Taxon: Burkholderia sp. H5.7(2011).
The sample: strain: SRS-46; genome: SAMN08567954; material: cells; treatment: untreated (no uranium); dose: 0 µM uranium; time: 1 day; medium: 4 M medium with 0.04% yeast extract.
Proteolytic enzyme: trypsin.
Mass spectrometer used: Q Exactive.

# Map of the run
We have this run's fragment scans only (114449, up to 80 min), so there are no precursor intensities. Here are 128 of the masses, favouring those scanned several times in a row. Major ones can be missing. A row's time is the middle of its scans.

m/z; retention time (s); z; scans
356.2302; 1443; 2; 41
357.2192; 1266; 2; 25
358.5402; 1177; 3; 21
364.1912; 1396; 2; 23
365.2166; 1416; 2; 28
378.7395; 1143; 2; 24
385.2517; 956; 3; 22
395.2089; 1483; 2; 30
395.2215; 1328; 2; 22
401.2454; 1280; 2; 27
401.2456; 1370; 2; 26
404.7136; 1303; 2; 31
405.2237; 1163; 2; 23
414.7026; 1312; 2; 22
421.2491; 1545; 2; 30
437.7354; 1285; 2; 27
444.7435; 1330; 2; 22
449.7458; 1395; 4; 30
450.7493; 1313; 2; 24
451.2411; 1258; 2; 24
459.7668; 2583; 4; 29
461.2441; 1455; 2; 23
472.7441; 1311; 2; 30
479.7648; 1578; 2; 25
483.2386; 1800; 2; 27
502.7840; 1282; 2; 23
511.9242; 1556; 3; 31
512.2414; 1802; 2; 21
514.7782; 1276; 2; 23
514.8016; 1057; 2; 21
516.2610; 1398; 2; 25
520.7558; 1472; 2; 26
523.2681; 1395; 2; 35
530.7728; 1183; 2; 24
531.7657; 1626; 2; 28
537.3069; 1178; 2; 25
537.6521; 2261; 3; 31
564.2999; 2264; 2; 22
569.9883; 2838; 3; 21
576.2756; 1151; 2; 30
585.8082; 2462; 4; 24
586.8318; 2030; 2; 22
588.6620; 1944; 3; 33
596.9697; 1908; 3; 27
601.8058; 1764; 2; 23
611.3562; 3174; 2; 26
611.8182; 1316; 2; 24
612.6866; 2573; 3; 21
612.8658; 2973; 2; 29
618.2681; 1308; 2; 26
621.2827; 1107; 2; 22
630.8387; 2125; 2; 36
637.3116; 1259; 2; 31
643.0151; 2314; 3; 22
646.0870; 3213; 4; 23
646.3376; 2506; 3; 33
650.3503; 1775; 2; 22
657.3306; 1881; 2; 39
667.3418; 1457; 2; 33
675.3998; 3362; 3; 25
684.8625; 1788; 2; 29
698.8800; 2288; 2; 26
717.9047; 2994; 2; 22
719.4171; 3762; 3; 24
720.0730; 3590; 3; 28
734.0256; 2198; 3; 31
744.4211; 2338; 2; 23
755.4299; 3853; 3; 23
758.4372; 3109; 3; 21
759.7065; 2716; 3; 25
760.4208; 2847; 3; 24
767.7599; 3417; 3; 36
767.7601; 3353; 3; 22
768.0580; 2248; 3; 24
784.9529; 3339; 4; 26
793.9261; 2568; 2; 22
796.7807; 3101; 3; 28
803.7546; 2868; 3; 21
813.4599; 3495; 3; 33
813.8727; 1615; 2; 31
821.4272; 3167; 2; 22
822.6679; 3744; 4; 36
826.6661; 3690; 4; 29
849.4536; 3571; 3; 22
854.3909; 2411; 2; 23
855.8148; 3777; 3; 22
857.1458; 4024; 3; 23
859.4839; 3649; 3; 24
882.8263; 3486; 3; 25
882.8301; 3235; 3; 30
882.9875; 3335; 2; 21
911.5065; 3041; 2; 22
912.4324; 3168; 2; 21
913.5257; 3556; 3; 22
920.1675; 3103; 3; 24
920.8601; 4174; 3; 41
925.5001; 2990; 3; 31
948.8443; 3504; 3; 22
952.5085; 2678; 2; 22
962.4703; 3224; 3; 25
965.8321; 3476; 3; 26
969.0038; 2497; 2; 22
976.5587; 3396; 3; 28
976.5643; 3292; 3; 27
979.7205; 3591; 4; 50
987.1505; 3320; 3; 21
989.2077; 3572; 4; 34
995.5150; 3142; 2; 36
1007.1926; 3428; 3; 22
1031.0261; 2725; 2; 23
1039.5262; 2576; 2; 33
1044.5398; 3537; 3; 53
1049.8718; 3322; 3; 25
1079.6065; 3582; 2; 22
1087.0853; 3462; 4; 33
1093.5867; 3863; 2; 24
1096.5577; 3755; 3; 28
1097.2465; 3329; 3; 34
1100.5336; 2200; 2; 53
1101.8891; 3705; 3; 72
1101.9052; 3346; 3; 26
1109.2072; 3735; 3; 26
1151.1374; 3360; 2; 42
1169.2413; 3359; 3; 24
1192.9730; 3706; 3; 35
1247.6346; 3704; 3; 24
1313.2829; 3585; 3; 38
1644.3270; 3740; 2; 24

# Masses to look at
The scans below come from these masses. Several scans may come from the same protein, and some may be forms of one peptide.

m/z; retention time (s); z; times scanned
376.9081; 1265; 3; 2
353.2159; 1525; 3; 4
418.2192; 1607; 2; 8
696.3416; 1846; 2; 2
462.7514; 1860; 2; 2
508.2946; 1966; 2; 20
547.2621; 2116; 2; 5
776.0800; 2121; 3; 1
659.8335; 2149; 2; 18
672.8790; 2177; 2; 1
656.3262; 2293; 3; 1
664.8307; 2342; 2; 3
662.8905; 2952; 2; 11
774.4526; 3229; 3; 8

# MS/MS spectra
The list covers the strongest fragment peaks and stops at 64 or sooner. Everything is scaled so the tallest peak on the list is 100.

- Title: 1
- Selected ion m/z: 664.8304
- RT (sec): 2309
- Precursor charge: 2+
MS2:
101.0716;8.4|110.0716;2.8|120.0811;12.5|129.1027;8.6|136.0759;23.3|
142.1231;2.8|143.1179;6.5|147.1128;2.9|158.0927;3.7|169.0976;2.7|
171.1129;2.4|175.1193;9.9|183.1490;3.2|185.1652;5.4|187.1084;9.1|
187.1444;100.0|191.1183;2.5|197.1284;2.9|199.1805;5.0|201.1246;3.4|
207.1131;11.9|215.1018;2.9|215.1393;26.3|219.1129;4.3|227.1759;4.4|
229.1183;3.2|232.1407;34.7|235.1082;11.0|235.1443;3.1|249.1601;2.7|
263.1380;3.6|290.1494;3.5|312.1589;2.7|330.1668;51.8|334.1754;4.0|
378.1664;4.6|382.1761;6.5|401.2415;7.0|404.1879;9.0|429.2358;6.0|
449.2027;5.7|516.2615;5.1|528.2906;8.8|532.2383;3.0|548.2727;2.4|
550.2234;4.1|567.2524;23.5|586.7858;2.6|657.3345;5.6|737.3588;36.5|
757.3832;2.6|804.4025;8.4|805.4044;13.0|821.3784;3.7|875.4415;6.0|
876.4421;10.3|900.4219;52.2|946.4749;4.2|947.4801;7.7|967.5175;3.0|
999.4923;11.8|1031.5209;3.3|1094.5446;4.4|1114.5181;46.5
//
ID: TIDVYAVYGDGR - confident
Identified fragments: 175.1193 -> y1; 232.1407 -> y2; 404.1879 -> y4; 567.2524 -> y5; 737.3588 -> y7; 900.4219 -> y8; 999.4923 -> y9; 1114.5181 -> y10; 215.1393 -> b2; 330.1668 -> b3; 429.2358 -> b4; 158.0927 -> y1-NH3; 550.2234 -> y5-NH3; 197.1284 -> b2-H2O; 312.1589 -> b3-H2O; 187.1444 -> a2; 401.2415 -> a4; 143.1179 -> internal AV-CO; 171.1129 -> internal AV; 187.1084 -> internal DV-CO; 201.1246 -> internal ID-CO; 207.1131 -> internal YA-CO; 215.1018 -> internal DV; 229.1183 -> internal ID; 235.1082 -> internal YA; 235.1443 -> internal VY-CO; 263.1380 -> internal VY; 334.1754 -> internal VYA; 378.1664 -> internal DVY; 449.2027 -> internal DVYA; 136.0759 -> immonium Y

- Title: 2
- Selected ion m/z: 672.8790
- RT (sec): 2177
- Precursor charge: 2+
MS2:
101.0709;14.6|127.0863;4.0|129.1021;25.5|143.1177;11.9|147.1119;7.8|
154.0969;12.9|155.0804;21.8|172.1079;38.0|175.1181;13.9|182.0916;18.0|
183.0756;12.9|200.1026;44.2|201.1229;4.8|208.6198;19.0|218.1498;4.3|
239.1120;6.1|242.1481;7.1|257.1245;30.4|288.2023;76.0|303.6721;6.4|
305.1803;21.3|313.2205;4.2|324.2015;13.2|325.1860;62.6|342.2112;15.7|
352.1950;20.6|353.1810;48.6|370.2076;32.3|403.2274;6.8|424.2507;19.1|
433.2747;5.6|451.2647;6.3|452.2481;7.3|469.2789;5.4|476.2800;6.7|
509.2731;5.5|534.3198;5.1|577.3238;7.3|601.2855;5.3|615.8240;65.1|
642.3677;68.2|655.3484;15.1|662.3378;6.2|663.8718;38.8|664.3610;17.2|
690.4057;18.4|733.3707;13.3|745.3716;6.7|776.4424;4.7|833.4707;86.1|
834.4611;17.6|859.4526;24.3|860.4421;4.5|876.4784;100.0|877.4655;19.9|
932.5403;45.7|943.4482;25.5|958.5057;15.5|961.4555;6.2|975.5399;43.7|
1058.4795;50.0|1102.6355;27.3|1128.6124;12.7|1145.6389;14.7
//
ID: QAGLVGELTK(carb)SAK - fairly confident
Identified fragments: 147.1119 -> y1; 218.1498 -> y2; 305.1803 -> y3; 476.2800 -> y4; 577.3238 -> y5; 690.4057 -> y6; 876.4784 -> y8; 975.5399 -> y9; 1145.6389 -> y11; 200.1026 -> b2; 257.1245 -> b3; 370.2076 -> b4; 469.2789 -> b5; 655.3484 -> b7; 129.1021 -> y1-H2O; 201.1229 -> y2-NH3; 859.4526 -> y8-NH3; 958.5057 -> y9-NH3; 1128.6124 -> y11-NH3; 182.0916 -> b2-H2O; 183.0756 -> b2-NH3; 239.1120 -> b3-H2O; 352.1950 -> b4-H2O; 353.1810 -> b4-NH3; 451.2647 -> b5-H2O; 452.2481 -> b5-NH3; 509.2731 -> b6-NH3; 101.0709 -> a1; 172.1079 -> a2; 342.2112 -> a4; 663.8718 -> prec-H2O^2; 664.3610 -> prec-NH3^2; 242.1481 -> internal AGL

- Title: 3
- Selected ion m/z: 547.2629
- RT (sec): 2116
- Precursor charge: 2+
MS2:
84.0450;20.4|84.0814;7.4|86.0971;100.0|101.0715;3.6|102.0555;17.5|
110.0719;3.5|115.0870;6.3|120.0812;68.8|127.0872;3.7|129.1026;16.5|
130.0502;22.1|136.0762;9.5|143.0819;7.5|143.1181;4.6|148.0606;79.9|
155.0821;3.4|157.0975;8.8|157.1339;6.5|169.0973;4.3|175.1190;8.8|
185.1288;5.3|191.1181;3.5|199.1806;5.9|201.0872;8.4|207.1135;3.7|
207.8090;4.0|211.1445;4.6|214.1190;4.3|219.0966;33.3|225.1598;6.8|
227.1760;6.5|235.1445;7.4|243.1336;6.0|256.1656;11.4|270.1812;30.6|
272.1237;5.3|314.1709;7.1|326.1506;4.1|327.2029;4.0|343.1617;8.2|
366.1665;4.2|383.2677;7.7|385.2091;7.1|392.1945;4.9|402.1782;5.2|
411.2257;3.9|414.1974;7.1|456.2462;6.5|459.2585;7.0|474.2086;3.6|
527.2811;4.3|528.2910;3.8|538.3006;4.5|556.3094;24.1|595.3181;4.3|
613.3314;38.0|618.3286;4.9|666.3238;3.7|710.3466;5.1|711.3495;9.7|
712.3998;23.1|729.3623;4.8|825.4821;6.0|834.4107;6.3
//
ID: AAIEAAGGSFAE - confident
Identified fragments: 148.0606 -> y1; 219.0966 -> y2; 366.1665 -> y3; 143.0819 -> b2; 256.1656 -> b3; 385.2091 -> b4; 456.2462 -> b5; 527.2811 -> b6; 130.0502 -> y1-H2O; 201.0872 -> y2-H2O; 710.3466 -> b9-H2O; 115.0870 -> a2; 157.1339 -> internal AI-CO; 185.1288 -> internal AI; 243.1336 -> internal IE; 272.1237 -> internal EAA; 314.1709 -> internal AIE; 84.0450 -> immonium E-H2O; 86.0971 -> immonium L/I; 102.0555 -> immonium E; 120.0812 -> immonium F
Apparently also in the isolation window: GVLLVGPPGTGK (2+), giving 157.0975 -> b2; 270.1812 -> b3; 383.2677 -> b4; 459.2585 -> y5; 556.3094 -> y6; 613.3314 -> y7; 712.3998 -> y8; 825.4821 -> y9

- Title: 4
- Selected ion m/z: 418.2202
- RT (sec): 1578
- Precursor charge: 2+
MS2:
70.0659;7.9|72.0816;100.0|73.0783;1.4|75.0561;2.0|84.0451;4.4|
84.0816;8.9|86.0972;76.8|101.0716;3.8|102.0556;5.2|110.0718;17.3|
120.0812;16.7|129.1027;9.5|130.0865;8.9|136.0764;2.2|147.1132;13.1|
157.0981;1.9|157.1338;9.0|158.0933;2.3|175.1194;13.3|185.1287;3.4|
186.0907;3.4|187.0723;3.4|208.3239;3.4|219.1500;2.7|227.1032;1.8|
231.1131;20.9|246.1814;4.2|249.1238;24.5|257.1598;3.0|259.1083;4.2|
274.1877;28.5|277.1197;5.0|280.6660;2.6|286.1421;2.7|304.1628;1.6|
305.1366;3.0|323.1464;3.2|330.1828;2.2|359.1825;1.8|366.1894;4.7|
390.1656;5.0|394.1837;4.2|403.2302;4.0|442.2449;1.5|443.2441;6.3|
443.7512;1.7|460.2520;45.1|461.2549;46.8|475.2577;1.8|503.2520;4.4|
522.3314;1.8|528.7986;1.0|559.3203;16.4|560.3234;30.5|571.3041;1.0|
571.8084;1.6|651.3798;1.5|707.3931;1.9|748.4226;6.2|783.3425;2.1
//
ID: EFVGEVR - fairly confident
Identified fragments: 175.1194 -> y1; 274.1877 -> y2; 403.2302 -> y3; 460.2520 -> y4; 559.3203 -> y5; 277.1197 -> b2; 158.0933 -> y1-NH3; 257.1598 -> y2-NH3; 442.2449 -> y4-H2O; 259.1083 -> b2-H2O; 102.0556 -> a1; 249.1238 -> a2; 129.1027 -> internal VG-CO; 157.0981 -> internal VG; 187.0723 -> internal GE; 286.1421 -> internal VGE; 72.0816 -> immonium V; 84.0451 -> immonium E-H2O; 120.0812 -> immonium F

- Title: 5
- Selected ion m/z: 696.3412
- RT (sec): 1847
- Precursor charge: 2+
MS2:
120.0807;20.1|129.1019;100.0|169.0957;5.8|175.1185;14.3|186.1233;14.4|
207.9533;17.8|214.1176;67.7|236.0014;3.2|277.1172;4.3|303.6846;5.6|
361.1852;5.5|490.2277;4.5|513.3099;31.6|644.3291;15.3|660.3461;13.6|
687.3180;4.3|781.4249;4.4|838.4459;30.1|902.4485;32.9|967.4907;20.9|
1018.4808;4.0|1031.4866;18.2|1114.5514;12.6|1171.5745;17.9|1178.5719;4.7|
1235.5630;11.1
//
ID: (cam)-VGFEGGQM(ox)PLQR - fairly confident
Identified fragments: 175.1185 -> y1; 513.3099 -> y4; 660.3461 -> y5; 902.4485 -> y8; 1031.4866 -> y9; 1178.5719 -> y10; 1235.5630 -> y11; 214.1176 -> b2; 361.1852 -> b3; 490.2277 -> b4; 781.4249 -> y7-CH4SO; 838.4459 -> y8-CH4SO; 967.4907 -> y9-CH4SO; 1114.5514 -> y10-CH4SO; 1171.5745 -> y11-CH4SO; 129.1019 -> a1; 186.1233 -> a2; 277.1172 -> internal FE; 120.0807 -> immonium F

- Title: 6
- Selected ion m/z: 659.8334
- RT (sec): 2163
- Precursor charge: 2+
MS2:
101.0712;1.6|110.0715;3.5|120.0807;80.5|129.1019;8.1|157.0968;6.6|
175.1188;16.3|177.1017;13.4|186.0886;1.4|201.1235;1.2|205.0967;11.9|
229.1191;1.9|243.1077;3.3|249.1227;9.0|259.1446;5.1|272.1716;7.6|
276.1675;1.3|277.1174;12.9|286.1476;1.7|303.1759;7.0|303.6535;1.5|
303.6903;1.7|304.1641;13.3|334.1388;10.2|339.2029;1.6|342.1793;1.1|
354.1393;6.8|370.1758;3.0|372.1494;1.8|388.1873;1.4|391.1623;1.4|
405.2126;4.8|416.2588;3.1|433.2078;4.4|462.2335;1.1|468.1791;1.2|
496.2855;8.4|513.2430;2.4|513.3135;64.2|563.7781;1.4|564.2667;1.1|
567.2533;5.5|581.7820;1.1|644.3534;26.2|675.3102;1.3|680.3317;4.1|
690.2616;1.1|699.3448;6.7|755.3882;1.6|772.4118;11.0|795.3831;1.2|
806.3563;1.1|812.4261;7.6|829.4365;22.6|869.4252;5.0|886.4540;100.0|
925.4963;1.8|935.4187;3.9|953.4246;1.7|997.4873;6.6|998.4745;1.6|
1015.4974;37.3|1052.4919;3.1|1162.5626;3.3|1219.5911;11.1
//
Against scan 5, the neutral mass is about 73.02 Da lighter. Recurring here: that scan's y1 and y4. Moved by the same mass: that scan's y8 to 829.4365 (y7 here), y11 to 1162.5626 (y10 here).
ID: VGFEGGQMPLQR - confident
Identified fragments: 175.1188 -> y1; 303.1759 -> y2; 416.2588 -> y3; 513.3135 -> y4; 644.3534 -> y5; 772.4118 -> y6; 829.4365 -> y7; 886.4540 -> y8; 1015.4974 -> y9; 1162.5626 -> y10; 581.7820 -> y10^2; 1219.5911 -> y11; 157.0968 -> b2; 304.1641 -> b3; 433.2078 -> b4; 675.3102 -> b7; 806.3563 -> b8; 286.1476 -> y2-NH3; 496.2855 -> y4-NH3; 755.3882 -> y6-NH3; 869.4252 -> y8-NH3; 997.4873 -> y9-H2O; 998.4745 -> b10-H2O; 129.1019 -> a2; 276.1675 -> a3; 405.2126 -> a4; 177.1017 -> internal GF-CO; 186.0886 -> internal GQ; 205.0967 -> internal GF; 243.1077 -> internal GGQ; 249.1227 -> internal FE-CO; 277.1174 -> internal FE; 334.1388 -> internal GFE; 339.2029 -> internal PLQ; 372.1494 -> internal EGGQ; 391.1623 -> internal GFEG; 101.0712 -> immonium Q; 120.0807 -> immonium F

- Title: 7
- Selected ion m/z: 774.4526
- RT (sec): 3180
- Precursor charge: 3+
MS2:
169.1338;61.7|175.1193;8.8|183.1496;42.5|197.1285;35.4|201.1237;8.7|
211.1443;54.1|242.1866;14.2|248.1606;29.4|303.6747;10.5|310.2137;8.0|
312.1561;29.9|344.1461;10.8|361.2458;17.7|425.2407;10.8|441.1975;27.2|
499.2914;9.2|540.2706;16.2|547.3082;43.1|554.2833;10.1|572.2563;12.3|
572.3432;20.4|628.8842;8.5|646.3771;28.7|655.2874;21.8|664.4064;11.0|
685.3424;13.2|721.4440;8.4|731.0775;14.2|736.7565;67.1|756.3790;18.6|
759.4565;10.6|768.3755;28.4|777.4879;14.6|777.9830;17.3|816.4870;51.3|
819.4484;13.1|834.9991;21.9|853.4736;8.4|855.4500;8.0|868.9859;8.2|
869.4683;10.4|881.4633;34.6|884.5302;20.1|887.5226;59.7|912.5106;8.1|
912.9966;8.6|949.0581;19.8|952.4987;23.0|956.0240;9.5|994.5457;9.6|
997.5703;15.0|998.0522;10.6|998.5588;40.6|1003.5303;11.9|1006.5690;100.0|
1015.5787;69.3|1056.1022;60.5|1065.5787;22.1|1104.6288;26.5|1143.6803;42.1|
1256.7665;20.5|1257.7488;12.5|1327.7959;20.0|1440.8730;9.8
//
ID: LPVDEVDLLALKQAGLVGELTK - confident
Identified fragments: 248.1606 -> y2; 361.2458 -> y3; 547.3082 -> y5; 646.3771 -> y6; 759.4565 -> y7; 816.4870 -> y8; 887.5226 -> y9; 1015.5787 -> y10; 1143.6803 -> y11; 572.3432 -> y11^2; 1256.7665 -> y12; 628.8842 -> y12^2; 1327.7959 -> y13; 664.4064 -> y13^2; 1440.8730 -> y14; 777.4879 -> y15^2; 834.9991 -> y16^2; 884.5302 -> y17^2; 949.0581 -> y18^2; 1006.5690 -> y19^2; 1056.1022 -> y20^2; 1104.6288 -> y21^2; 736.7565 -> y21^3; 211.1443 -> b2; 310.2137 -> b3; 425.2407 -> b4; 554.2833 -> b5; 768.3755 -> b7; 881.4633 -> b8; 994.5457 -> b9; 1065.5787 -> b10; 997.5703 -> y10-H2O; 998.5588 -> y10-NH3; 499.2914 -> y10-H2O^2; 998.0522 -> y19-NH3^2; 183.1496 -> a2; 853.4736 -> a8; 169.1338 -> internal PV-CO; 197.1285 -> internal PV; 242.1866 -> internal LK; 312.1561 -> internal PVD; 344.1461 -> internal VDE; 441.1975 -> internal PVDE; 540.2706 -> internal PVDEV; 777.9830 -> y15^2 isotope

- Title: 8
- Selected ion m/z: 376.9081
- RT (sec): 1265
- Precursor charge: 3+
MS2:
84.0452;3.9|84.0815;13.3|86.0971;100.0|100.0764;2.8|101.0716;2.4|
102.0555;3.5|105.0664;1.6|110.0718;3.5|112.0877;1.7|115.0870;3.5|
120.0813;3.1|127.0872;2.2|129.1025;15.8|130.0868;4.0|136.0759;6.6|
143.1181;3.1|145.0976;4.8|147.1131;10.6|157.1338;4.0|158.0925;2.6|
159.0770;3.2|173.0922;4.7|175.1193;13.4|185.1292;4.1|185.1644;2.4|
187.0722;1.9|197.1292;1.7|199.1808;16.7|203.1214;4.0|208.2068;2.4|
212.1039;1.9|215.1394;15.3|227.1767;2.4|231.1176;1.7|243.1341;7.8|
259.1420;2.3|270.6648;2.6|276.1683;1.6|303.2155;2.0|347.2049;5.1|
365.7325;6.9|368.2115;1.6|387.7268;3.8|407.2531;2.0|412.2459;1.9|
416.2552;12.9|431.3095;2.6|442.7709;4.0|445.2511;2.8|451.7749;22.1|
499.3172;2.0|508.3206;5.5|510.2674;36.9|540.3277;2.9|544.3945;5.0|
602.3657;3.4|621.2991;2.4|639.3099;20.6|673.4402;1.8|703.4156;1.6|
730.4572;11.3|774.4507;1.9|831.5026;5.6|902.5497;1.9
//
ID: IIATGELKRK - confident
Identified fragments: 147.1131 -> y1; 303.2155 -> y2; 431.3095 -> y3; 544.3945 -> y4; 673.4402 -> y5; 730.4572 -> y6; 365.7325 -> y6^2; 831.5026 -> y7; 416.2552 -> y7^2; 902.5497 -> y8; 451.7749 -> y8^2; 508.3206 -> y9^2; 227.1767 -> b2; 129.1025 -> y1-H2O; 130.0868 -> y1-NH3; 407.2531 -> y7-H2O^2; 442.7709 -> y8-H2O^2; 499.3172 -> y9-H2O^2; 199.1808 -> a2; 145.0976 -> internal AT-CO; 157.1338 -> internal IA-CO; 159.0770 -> internal TG; 173.0922 -> internal AT; 185.1292 -> internal IA; 187.0722 -> internal GE; 215.1394 -> internal EL-CO; 243.1341 -> internal EL; 84.0452 -> immonium E-H2O; 84.0815 -> immonium K-NH3; 86.0971 -> immonium L/I; 102.0555 -> immonium E; 112.0877 -> immonium R-NH3

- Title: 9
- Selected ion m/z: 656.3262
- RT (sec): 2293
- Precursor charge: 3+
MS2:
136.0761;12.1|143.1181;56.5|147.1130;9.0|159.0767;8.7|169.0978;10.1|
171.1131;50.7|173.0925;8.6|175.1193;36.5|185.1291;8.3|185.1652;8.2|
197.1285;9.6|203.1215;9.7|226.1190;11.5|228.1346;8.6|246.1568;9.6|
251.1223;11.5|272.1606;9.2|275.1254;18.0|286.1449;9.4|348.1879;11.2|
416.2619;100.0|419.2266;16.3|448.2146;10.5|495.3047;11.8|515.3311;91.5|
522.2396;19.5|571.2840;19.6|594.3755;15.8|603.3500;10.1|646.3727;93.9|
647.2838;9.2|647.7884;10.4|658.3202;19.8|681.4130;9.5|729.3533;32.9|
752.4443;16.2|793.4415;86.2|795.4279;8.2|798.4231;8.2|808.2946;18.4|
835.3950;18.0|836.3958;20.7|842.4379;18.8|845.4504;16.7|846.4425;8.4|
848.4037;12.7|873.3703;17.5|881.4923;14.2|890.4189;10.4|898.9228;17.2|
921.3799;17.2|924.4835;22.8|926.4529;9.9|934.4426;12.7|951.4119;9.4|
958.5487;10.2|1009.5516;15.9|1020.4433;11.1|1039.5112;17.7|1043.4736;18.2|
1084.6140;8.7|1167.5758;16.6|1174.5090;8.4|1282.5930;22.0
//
ID: VATGNNKDQDMFMVGLAR - confident
Identified fragments: 175.1193 -> y1; 246.1568 -> y2; 416.2619 -> y4; 515.3311 -> y5; 646.3727 -> y6; 793.4415 -> y7; 924.4835 -> y8; 1039.5112 -> y9; 1167.5758 -> y10; 1282.5930 -> y11; 848.4037 -> y15^2; 898.9228 -> y16^2; 934.4426 -> y17^2; 171.1131 -> b2; 272.1606 -> b3; 1043.4736 -> b10; 522.2396 -> b10^2; 1174.5090 -> b11; 890.4189 -> y16-NH3^2; 143.1181 -> a2; 159.0767 -> internal TG; 173.0925 -> internal AT; 185.1291 -> internal LA
Apparently also in the isolation window: RLPGAVSAEQLNQALASNK (3+), giving 147.1130 -> y1; 348.1879 -> y3; 419.2266 -> y4; 495.3047 -> b5; 594.3755 -> b6; 603.3500 -> y6; 752.4443 -> b8; 845.4504 -> y8

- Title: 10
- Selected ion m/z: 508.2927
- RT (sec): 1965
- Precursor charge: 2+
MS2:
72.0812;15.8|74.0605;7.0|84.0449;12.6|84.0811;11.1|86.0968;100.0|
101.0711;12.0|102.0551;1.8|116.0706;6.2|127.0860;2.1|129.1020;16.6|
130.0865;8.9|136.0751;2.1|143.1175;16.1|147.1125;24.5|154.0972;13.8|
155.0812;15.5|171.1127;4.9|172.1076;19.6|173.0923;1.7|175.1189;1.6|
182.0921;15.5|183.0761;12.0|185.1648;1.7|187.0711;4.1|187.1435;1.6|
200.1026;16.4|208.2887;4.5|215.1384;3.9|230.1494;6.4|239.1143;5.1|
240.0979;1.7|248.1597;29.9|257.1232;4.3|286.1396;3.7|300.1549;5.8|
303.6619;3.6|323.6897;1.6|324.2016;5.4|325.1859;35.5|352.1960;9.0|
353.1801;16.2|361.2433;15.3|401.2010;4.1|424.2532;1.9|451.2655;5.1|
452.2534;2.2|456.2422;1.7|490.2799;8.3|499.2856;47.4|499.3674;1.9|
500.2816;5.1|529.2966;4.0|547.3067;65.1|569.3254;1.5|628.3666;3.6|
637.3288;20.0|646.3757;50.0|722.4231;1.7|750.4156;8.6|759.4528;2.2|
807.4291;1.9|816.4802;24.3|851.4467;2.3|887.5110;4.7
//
Against scan 7, this peptide measures about 1305.77 Da lighter. Shared peaks include that scan's y2, y3, y5, y6, y7, y8 and y9.
ID: QAGLVGELTK - confident
Identified fragments: 147.1125 -> y1; 248.1597 -> y2; 361.2433 -> y3; 547.3067 -> y5; 646.3757 -> y6; 323.6897 -> y6^2; 759.4528 -> y7; 816.4802 -> y8; 887.5110 -> y9; 200.1026 -> b2; 257.1232 -> b3; 129.1020 -> y1-H2O; 130.0865 -> y1-NH3; 230.1494 -> y2-H2O; 529.2966 -> y5-H2O; 628.3666 -> y6-H2O; 182.0921 -> b2-H2O; 183.0761 -> b2-NH3; 239.1143 -> b3-H2O; 240.0979 -> b3-NH3; 352.1960 -> b4-H2O; 353.1801 -> b4-NH3; 451.2655 -> b5-H2O; 452.2534 -> b5-NH3; 637.3288 -> b7-H2O; 750.4156 -> b8-H2O; 101.0711 -> a1; 172.1076 -> a2; 499.2856 -> prec-H2O^2; 143.1175 -> internal GL-CO; 171.1127 -> internal GL; 187.0711 -> internal GE; 187.1435 -> internal LT-CO; 215.1384 -> internal LT; 286.1396 -> internal VGE; 300.1549 -> internal GEL; 401.2010 -> internal GELT; 72.0812 -> immonium V; 74.0605 -> immonium T; 84.0449 -> immonium E-H2O; 84.0811 -> immonium K-NH3; 86.0968 -> immonium L/I; 102.0551 -> immonium E

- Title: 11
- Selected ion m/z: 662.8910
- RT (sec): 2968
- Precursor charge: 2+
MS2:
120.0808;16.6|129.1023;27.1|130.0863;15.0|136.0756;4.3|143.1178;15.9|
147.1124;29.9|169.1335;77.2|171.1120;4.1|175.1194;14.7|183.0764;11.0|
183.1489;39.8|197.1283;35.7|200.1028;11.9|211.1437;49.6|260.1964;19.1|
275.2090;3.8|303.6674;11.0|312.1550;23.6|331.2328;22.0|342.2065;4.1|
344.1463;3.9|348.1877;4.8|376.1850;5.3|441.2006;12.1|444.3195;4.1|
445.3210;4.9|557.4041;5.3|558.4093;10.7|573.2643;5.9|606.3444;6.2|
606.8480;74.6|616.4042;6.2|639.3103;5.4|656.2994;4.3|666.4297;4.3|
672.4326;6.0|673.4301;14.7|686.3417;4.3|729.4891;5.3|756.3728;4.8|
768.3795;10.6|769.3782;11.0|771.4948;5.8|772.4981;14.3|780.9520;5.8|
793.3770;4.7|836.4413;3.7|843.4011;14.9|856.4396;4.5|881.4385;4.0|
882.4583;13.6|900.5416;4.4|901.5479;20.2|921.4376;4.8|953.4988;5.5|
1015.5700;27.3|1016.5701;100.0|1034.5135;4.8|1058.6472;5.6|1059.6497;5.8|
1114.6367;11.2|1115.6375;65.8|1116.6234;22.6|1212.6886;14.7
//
Against scan 7, this peptide measures about 996.57 Da lighter. Recurring here: scan 7's b2 and b7. Shifted by that mass, divided by the ion's charge: that scan's y11 to 147.1124 (y1 here), y12 to 260.1964 (y2 here), y13 to 331.2328 (y3 here), y21^2 to 606.3444 (y11^2 here).
ID: LPVDEVDLLALK - confident
Identified fragments: 147.1124 -> y1; 260.1964 -> y2; 331.2328 -> y3; 444.3195 -> y4; 557.4041 -> y5; 672.4326 -> y6; 771.4948 -> y7; 900.5416 -> y8; 1015.5700 -> y9; 1114.6367 -> y10; 606.3444 -> y11^2; 211.1437 -> b2; 768.3795 -> b7; 129.1023 -> y1-H2O; 130.0863 -> y1-NH3; 183.1489 -> a2; 312.1550 -> internal PVD; 344.1463 -> internal VDE; 441.2006 -> internal PVDE

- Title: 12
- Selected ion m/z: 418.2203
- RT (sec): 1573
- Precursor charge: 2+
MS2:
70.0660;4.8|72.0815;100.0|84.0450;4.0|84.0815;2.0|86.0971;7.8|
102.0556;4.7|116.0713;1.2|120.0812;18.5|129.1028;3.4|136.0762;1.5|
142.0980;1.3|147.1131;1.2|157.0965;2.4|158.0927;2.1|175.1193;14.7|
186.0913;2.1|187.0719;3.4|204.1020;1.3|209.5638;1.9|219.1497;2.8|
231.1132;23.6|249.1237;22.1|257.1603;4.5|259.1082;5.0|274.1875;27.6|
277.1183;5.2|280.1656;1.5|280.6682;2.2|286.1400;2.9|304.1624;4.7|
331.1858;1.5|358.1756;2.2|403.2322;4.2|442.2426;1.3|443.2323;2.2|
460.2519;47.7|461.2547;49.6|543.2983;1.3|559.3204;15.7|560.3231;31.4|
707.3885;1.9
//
Same precursor as scan 4 and at about the same time. The peaks in common include scan 4's b2, y1, y2, y3, y4 and y5.
ID: EFVGEVR - fairly confident
Identified fragments: 175.1193 -> y1; 274.1875 -> y2; 403.2322 -> y3; 460.2519 -> y4; 559.3204 -> y5; 280.1656 -> y5^2; 277.1183 -> b2; 158.0927 -> y1-NH3; 257.1603 -> y2-NH3; 442.2426 -> y4-H2O; 259.1082 -> b2-H2O; 358.1756 -> b3-H2O; 102.0556 -> a1; 249.1237 -> a2; 129.1028 -> internal VG-CO; 157.0965 -> internal VG; 187.0719 -> internal GE; 286.1400 -> internal VGE; 72.0815 -> immonium V; 84.0450 -> immonium E-H2O; 120.0812 -> immonium F

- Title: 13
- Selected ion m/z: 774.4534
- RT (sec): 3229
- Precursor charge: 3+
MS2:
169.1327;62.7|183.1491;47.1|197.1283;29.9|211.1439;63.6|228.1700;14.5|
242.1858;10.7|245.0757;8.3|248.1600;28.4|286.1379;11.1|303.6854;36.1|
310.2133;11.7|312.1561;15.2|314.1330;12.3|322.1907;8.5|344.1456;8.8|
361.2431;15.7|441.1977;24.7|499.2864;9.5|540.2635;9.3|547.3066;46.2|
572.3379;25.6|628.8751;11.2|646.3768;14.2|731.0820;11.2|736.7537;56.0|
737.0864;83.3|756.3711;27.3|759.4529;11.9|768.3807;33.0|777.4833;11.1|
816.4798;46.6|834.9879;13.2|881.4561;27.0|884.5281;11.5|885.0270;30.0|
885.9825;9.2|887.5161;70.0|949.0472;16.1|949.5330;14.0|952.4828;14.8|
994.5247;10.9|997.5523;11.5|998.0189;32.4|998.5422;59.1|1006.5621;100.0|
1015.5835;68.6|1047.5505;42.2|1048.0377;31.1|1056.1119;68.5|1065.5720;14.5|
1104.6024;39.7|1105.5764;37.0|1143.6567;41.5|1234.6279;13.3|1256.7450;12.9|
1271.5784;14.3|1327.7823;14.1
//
The same precursor as scan 7. Recurring here: scan 7's y13, y15^2, y16^2, y17^2, y18^2, y19^2, y20^2 and y21^3.
ID: LPVDEVDLLALKQAGLVGELTK - confident
Identified fragments: 248.1600 -> y2; 361.2431 -> y3; 547.3066 -> y5; 646.3768 -> y6; 759.4529 -> y7; 816.4798 -> y8; 887.5161 -> y9; 1015.5835 -> y10; 1143.6567 -> y11; 572.3379 -> y11^2; 1256.7450 -> y12; 628.8751 -> y12^2; 1327.7823 -> y13; 777.4833 -> y15^2; 834.9879 -> y16^2; 884.5281 -> y17^2; 949.0472 -> y18^2; 1006.5621 -> y19^2; 1056.1119 -> y20^2; 736.7537 -> y21^3; 211.1439 -> b2; 310.2133 -> b3; 768.3807 -> b7; 881.4561 -> b8; 1065.5720 -> b10; 997.5523 -> y10-H2O; 998.5422 -> y10-NH3; 499.2864 -> y10-H2O^2; 183.1491 -> a2; 169.1327 -> internal PV-CO; 197.1283 -> internal PV; 242.1858 -> internal LK; 245.0757 -> internal DE; 286.1379 -> internal VGE; 312.1561 -> internal PVD; 344.1456 -> internal VDE; 441.1977 -> internal PVDE; 540.2635 -> internal PVDEV; 737.0864 -> y21^3 isotope

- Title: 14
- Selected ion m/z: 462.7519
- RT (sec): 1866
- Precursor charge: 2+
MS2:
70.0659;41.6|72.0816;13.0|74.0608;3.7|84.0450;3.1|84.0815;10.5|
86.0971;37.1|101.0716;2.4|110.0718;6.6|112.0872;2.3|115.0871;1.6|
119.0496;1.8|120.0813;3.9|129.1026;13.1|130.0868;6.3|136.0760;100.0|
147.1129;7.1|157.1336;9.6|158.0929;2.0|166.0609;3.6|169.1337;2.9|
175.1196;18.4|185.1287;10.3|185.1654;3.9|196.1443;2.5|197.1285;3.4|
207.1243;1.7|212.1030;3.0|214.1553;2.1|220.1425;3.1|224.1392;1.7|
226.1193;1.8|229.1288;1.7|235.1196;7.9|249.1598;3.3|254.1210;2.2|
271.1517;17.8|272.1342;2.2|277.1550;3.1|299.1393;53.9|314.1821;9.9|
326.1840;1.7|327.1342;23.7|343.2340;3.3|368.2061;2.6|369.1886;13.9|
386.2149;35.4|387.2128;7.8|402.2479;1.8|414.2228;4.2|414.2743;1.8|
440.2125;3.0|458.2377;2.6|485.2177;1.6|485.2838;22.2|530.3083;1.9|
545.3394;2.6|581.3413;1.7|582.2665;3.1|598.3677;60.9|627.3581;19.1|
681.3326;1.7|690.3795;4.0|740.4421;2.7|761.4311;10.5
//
ID: YYLVPNR - confident
Identified fragments: 175.1196 -> y1; 386.2149 -> y3; 485.2838 -> y4; 598.3677 -> y5; 761.4311 -> y6; 327.1342 -> b2; 158.0929 -> y1-NH3; 271.1517 -> y2-H2O; 272.1342 -> y2-NH3; 368.2061 -> y3-H2O; 369.1886 -> y3-NH3; 581.3413 -> y5-NH3; 299.1393 -> a2; 169.1337 -> internal VP-CO; 197.1285 -> internal VP; 212.1030 -> internal PN; 249.1598 -> internal YL-CO; 277.1550 -> internal YL; 70.0659 -> immonium P; 72.0816 -> immonium V; 86.0971 -> immonium L/I; 112.0872 -> immonium R-NH3; 136.0760 -> immonium Y

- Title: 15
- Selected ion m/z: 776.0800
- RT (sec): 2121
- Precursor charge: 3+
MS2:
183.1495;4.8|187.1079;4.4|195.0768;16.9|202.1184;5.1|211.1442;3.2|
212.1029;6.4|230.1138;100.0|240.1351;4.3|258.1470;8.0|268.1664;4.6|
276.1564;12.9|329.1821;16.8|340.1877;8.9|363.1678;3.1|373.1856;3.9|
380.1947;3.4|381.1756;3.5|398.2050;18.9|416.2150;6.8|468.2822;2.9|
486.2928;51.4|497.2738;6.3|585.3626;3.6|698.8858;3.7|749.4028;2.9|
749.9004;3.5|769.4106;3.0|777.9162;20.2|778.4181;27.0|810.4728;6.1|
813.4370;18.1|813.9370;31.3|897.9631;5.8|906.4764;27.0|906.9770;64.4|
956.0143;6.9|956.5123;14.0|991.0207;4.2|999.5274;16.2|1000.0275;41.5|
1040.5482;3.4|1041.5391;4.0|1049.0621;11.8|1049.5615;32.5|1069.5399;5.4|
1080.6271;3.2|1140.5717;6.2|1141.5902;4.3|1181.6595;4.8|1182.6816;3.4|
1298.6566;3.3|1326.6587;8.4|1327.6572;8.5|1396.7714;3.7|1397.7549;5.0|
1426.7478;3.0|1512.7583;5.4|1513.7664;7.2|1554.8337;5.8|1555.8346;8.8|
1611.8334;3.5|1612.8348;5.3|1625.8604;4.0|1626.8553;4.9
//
ID: TQVSVWAGTSQTNRPQVPIEK - confident
Identified fragments: 276.1564 -> y2; 486.2928 -> y4; 585.3626 -> y5; 810.4728 -> y7; 1080.6271 -> y9; 1181.6595 -> y10; 1396.7714 -> y12; 698.8858 -> y12^2; 749.4028 -> y13^2; 1554.8337 -> y14; 777.9162 -> y14^2; 1625.8604 -> y15; 813.4370 -> y15^2; 906.4764 -> y16^2; 956.0143 -> y17^2; 999.5274 -> y18^2; 1049.0621 -> y19^2; 230.1138 -> b2; 329.1821 -> b3; 416.2150 -> b4; 258.1470 -> y2-H2O; 468.2822 -> y4-H2O; 769.4106 -> y14-NH3^2; 897.9631 -> y16-NH3^2; 991.0207 -> y18-NH3^2; 1040.5482 -> y19-NH3^2; 212.1029 -> b2-H2O; 398.2050 -> b4-H2O; 497.2738 -> b5-H2O; 202.1184 -> a2; 183.1495 -> internal PI-CO; 187.1079 -> internal VS; 211.1442 -> internal PI; 340.1877 -> internal PIE; 373.1856 -> internal SVW; 749.9004 -> y13^2 isotope; 778.4181 -> y14^2 isotope; 813.9370 -> y15^2 isotope; 956.5123 -> y17^2 isotope; 1555.8346 -> y14 isotope; 1626.8553 -> y15 isotope

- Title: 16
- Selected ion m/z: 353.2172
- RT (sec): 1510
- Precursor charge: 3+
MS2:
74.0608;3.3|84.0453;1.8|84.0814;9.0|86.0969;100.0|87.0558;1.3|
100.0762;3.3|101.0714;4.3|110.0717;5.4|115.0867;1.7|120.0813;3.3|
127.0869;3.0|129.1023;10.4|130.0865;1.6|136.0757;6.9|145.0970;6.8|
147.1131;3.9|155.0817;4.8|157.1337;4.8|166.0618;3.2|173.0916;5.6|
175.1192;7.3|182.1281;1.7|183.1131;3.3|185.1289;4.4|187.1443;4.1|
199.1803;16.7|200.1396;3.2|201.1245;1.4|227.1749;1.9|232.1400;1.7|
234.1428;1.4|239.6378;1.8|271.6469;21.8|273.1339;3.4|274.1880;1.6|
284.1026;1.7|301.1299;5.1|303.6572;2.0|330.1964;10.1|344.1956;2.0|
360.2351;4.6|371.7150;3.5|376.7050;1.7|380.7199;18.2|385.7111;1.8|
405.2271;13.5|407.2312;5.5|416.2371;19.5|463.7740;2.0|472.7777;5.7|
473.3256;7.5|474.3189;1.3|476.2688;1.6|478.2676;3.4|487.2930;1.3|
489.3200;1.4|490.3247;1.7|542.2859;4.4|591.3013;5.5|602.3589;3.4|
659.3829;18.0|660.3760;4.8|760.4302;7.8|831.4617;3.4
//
Relative to scan 8, the neutral mass is about 71.07 Da lighter. The peaks in common include that scan's b2. Moved by the same mass, divided by the ion's charge: scan 8's y3 to 360.2351 (y2 here), y4 to 473.3256 (y3 here), y5 to 602.3589 (y4 here), y6 to 659.3829 (y5 here), y6^2 to 330.1964 (y5^2 here).
ID: IIATGELK(cam)R - leaning
Identified fragments: 175.1192 -> y1; 360.2351 -> y2; 473.3256 -> y3; 602.3589 -> y4; 659.3829 -> y5; 330.1964 -> y5^2; 760.4302 -> y6; 380.7199 -> y6^2; 831.4617 -> y7; 416.2371 -> y7^2; 472.7777 -> y8^2; 227.1749 -> b2; 371.7150 -> y6-H2O^2; 407.2312 -> y7-H2O^2; 463.7740 -> y8-H2O^2; 199.1803 -> a2; 145.0970 -> internal AT-CO; 155.0817 -> internal AT-H2O; 157.1337 -> internal IA-CO; 173.0916 -> internal AT; 185.1289 -> internal IA; 74.0608 -> immonium T; 84.0453 -> immonium E-H2O; 86.0969 -> immonium L/I

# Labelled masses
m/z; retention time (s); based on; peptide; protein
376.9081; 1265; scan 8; IIATGELKRK; rplO
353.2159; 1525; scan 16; IIATGELK(cam)R (uncertain); rplO, if the peptide is right
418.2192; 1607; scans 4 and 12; EFVGEVR; rplO
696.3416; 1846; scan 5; (cam)-VGFEGGQM(ox)PLQR; rplO
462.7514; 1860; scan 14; YYLVPNR; Porin (A0A103RQH3)
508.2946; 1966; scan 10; QAGLVGELTK; rplO
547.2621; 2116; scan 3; AAIEAAGGSFAE; rplO
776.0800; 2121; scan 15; TQVSVWAGTSQTNRPQVPIEK; Porin (A0A103RQH3)
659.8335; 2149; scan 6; VGFEGGQMPLQR; rplO
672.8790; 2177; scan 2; QAGLVGELTK(carb)SAK; rplO
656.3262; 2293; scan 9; VATGNNKDQDMFMVGLAR; Porin (A0A103RQH3)
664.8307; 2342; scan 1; TIDVYAVYGDGR; Porin (A0A103RQH3)
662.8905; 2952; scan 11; LPVDEVDLLALK; rplO
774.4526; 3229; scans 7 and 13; LPVDEVDLLALKQAGLVGELTK; rplO

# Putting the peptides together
- Scans 1, 9, 14 and 15: 4 peptides of Porin (WJ33_19705, A0A103RQH3, Burkholderia ubonensis). These scans cover residues 46-57, 152-158, 200-220 and 316-333 of its 335 residues.
- Scans 2, 3, 4, 5, 6, 7, 8, 10, 11, 12 and 13: 8 peptides of Large ribosomal subunit protein uL15 (rplO, A0A118HJP9, Burkholderia ubonensis). These scans cover residues 48-59, 72-78, 85-119 and 133-144 of its 144 residues. Scan 16 may belong here too.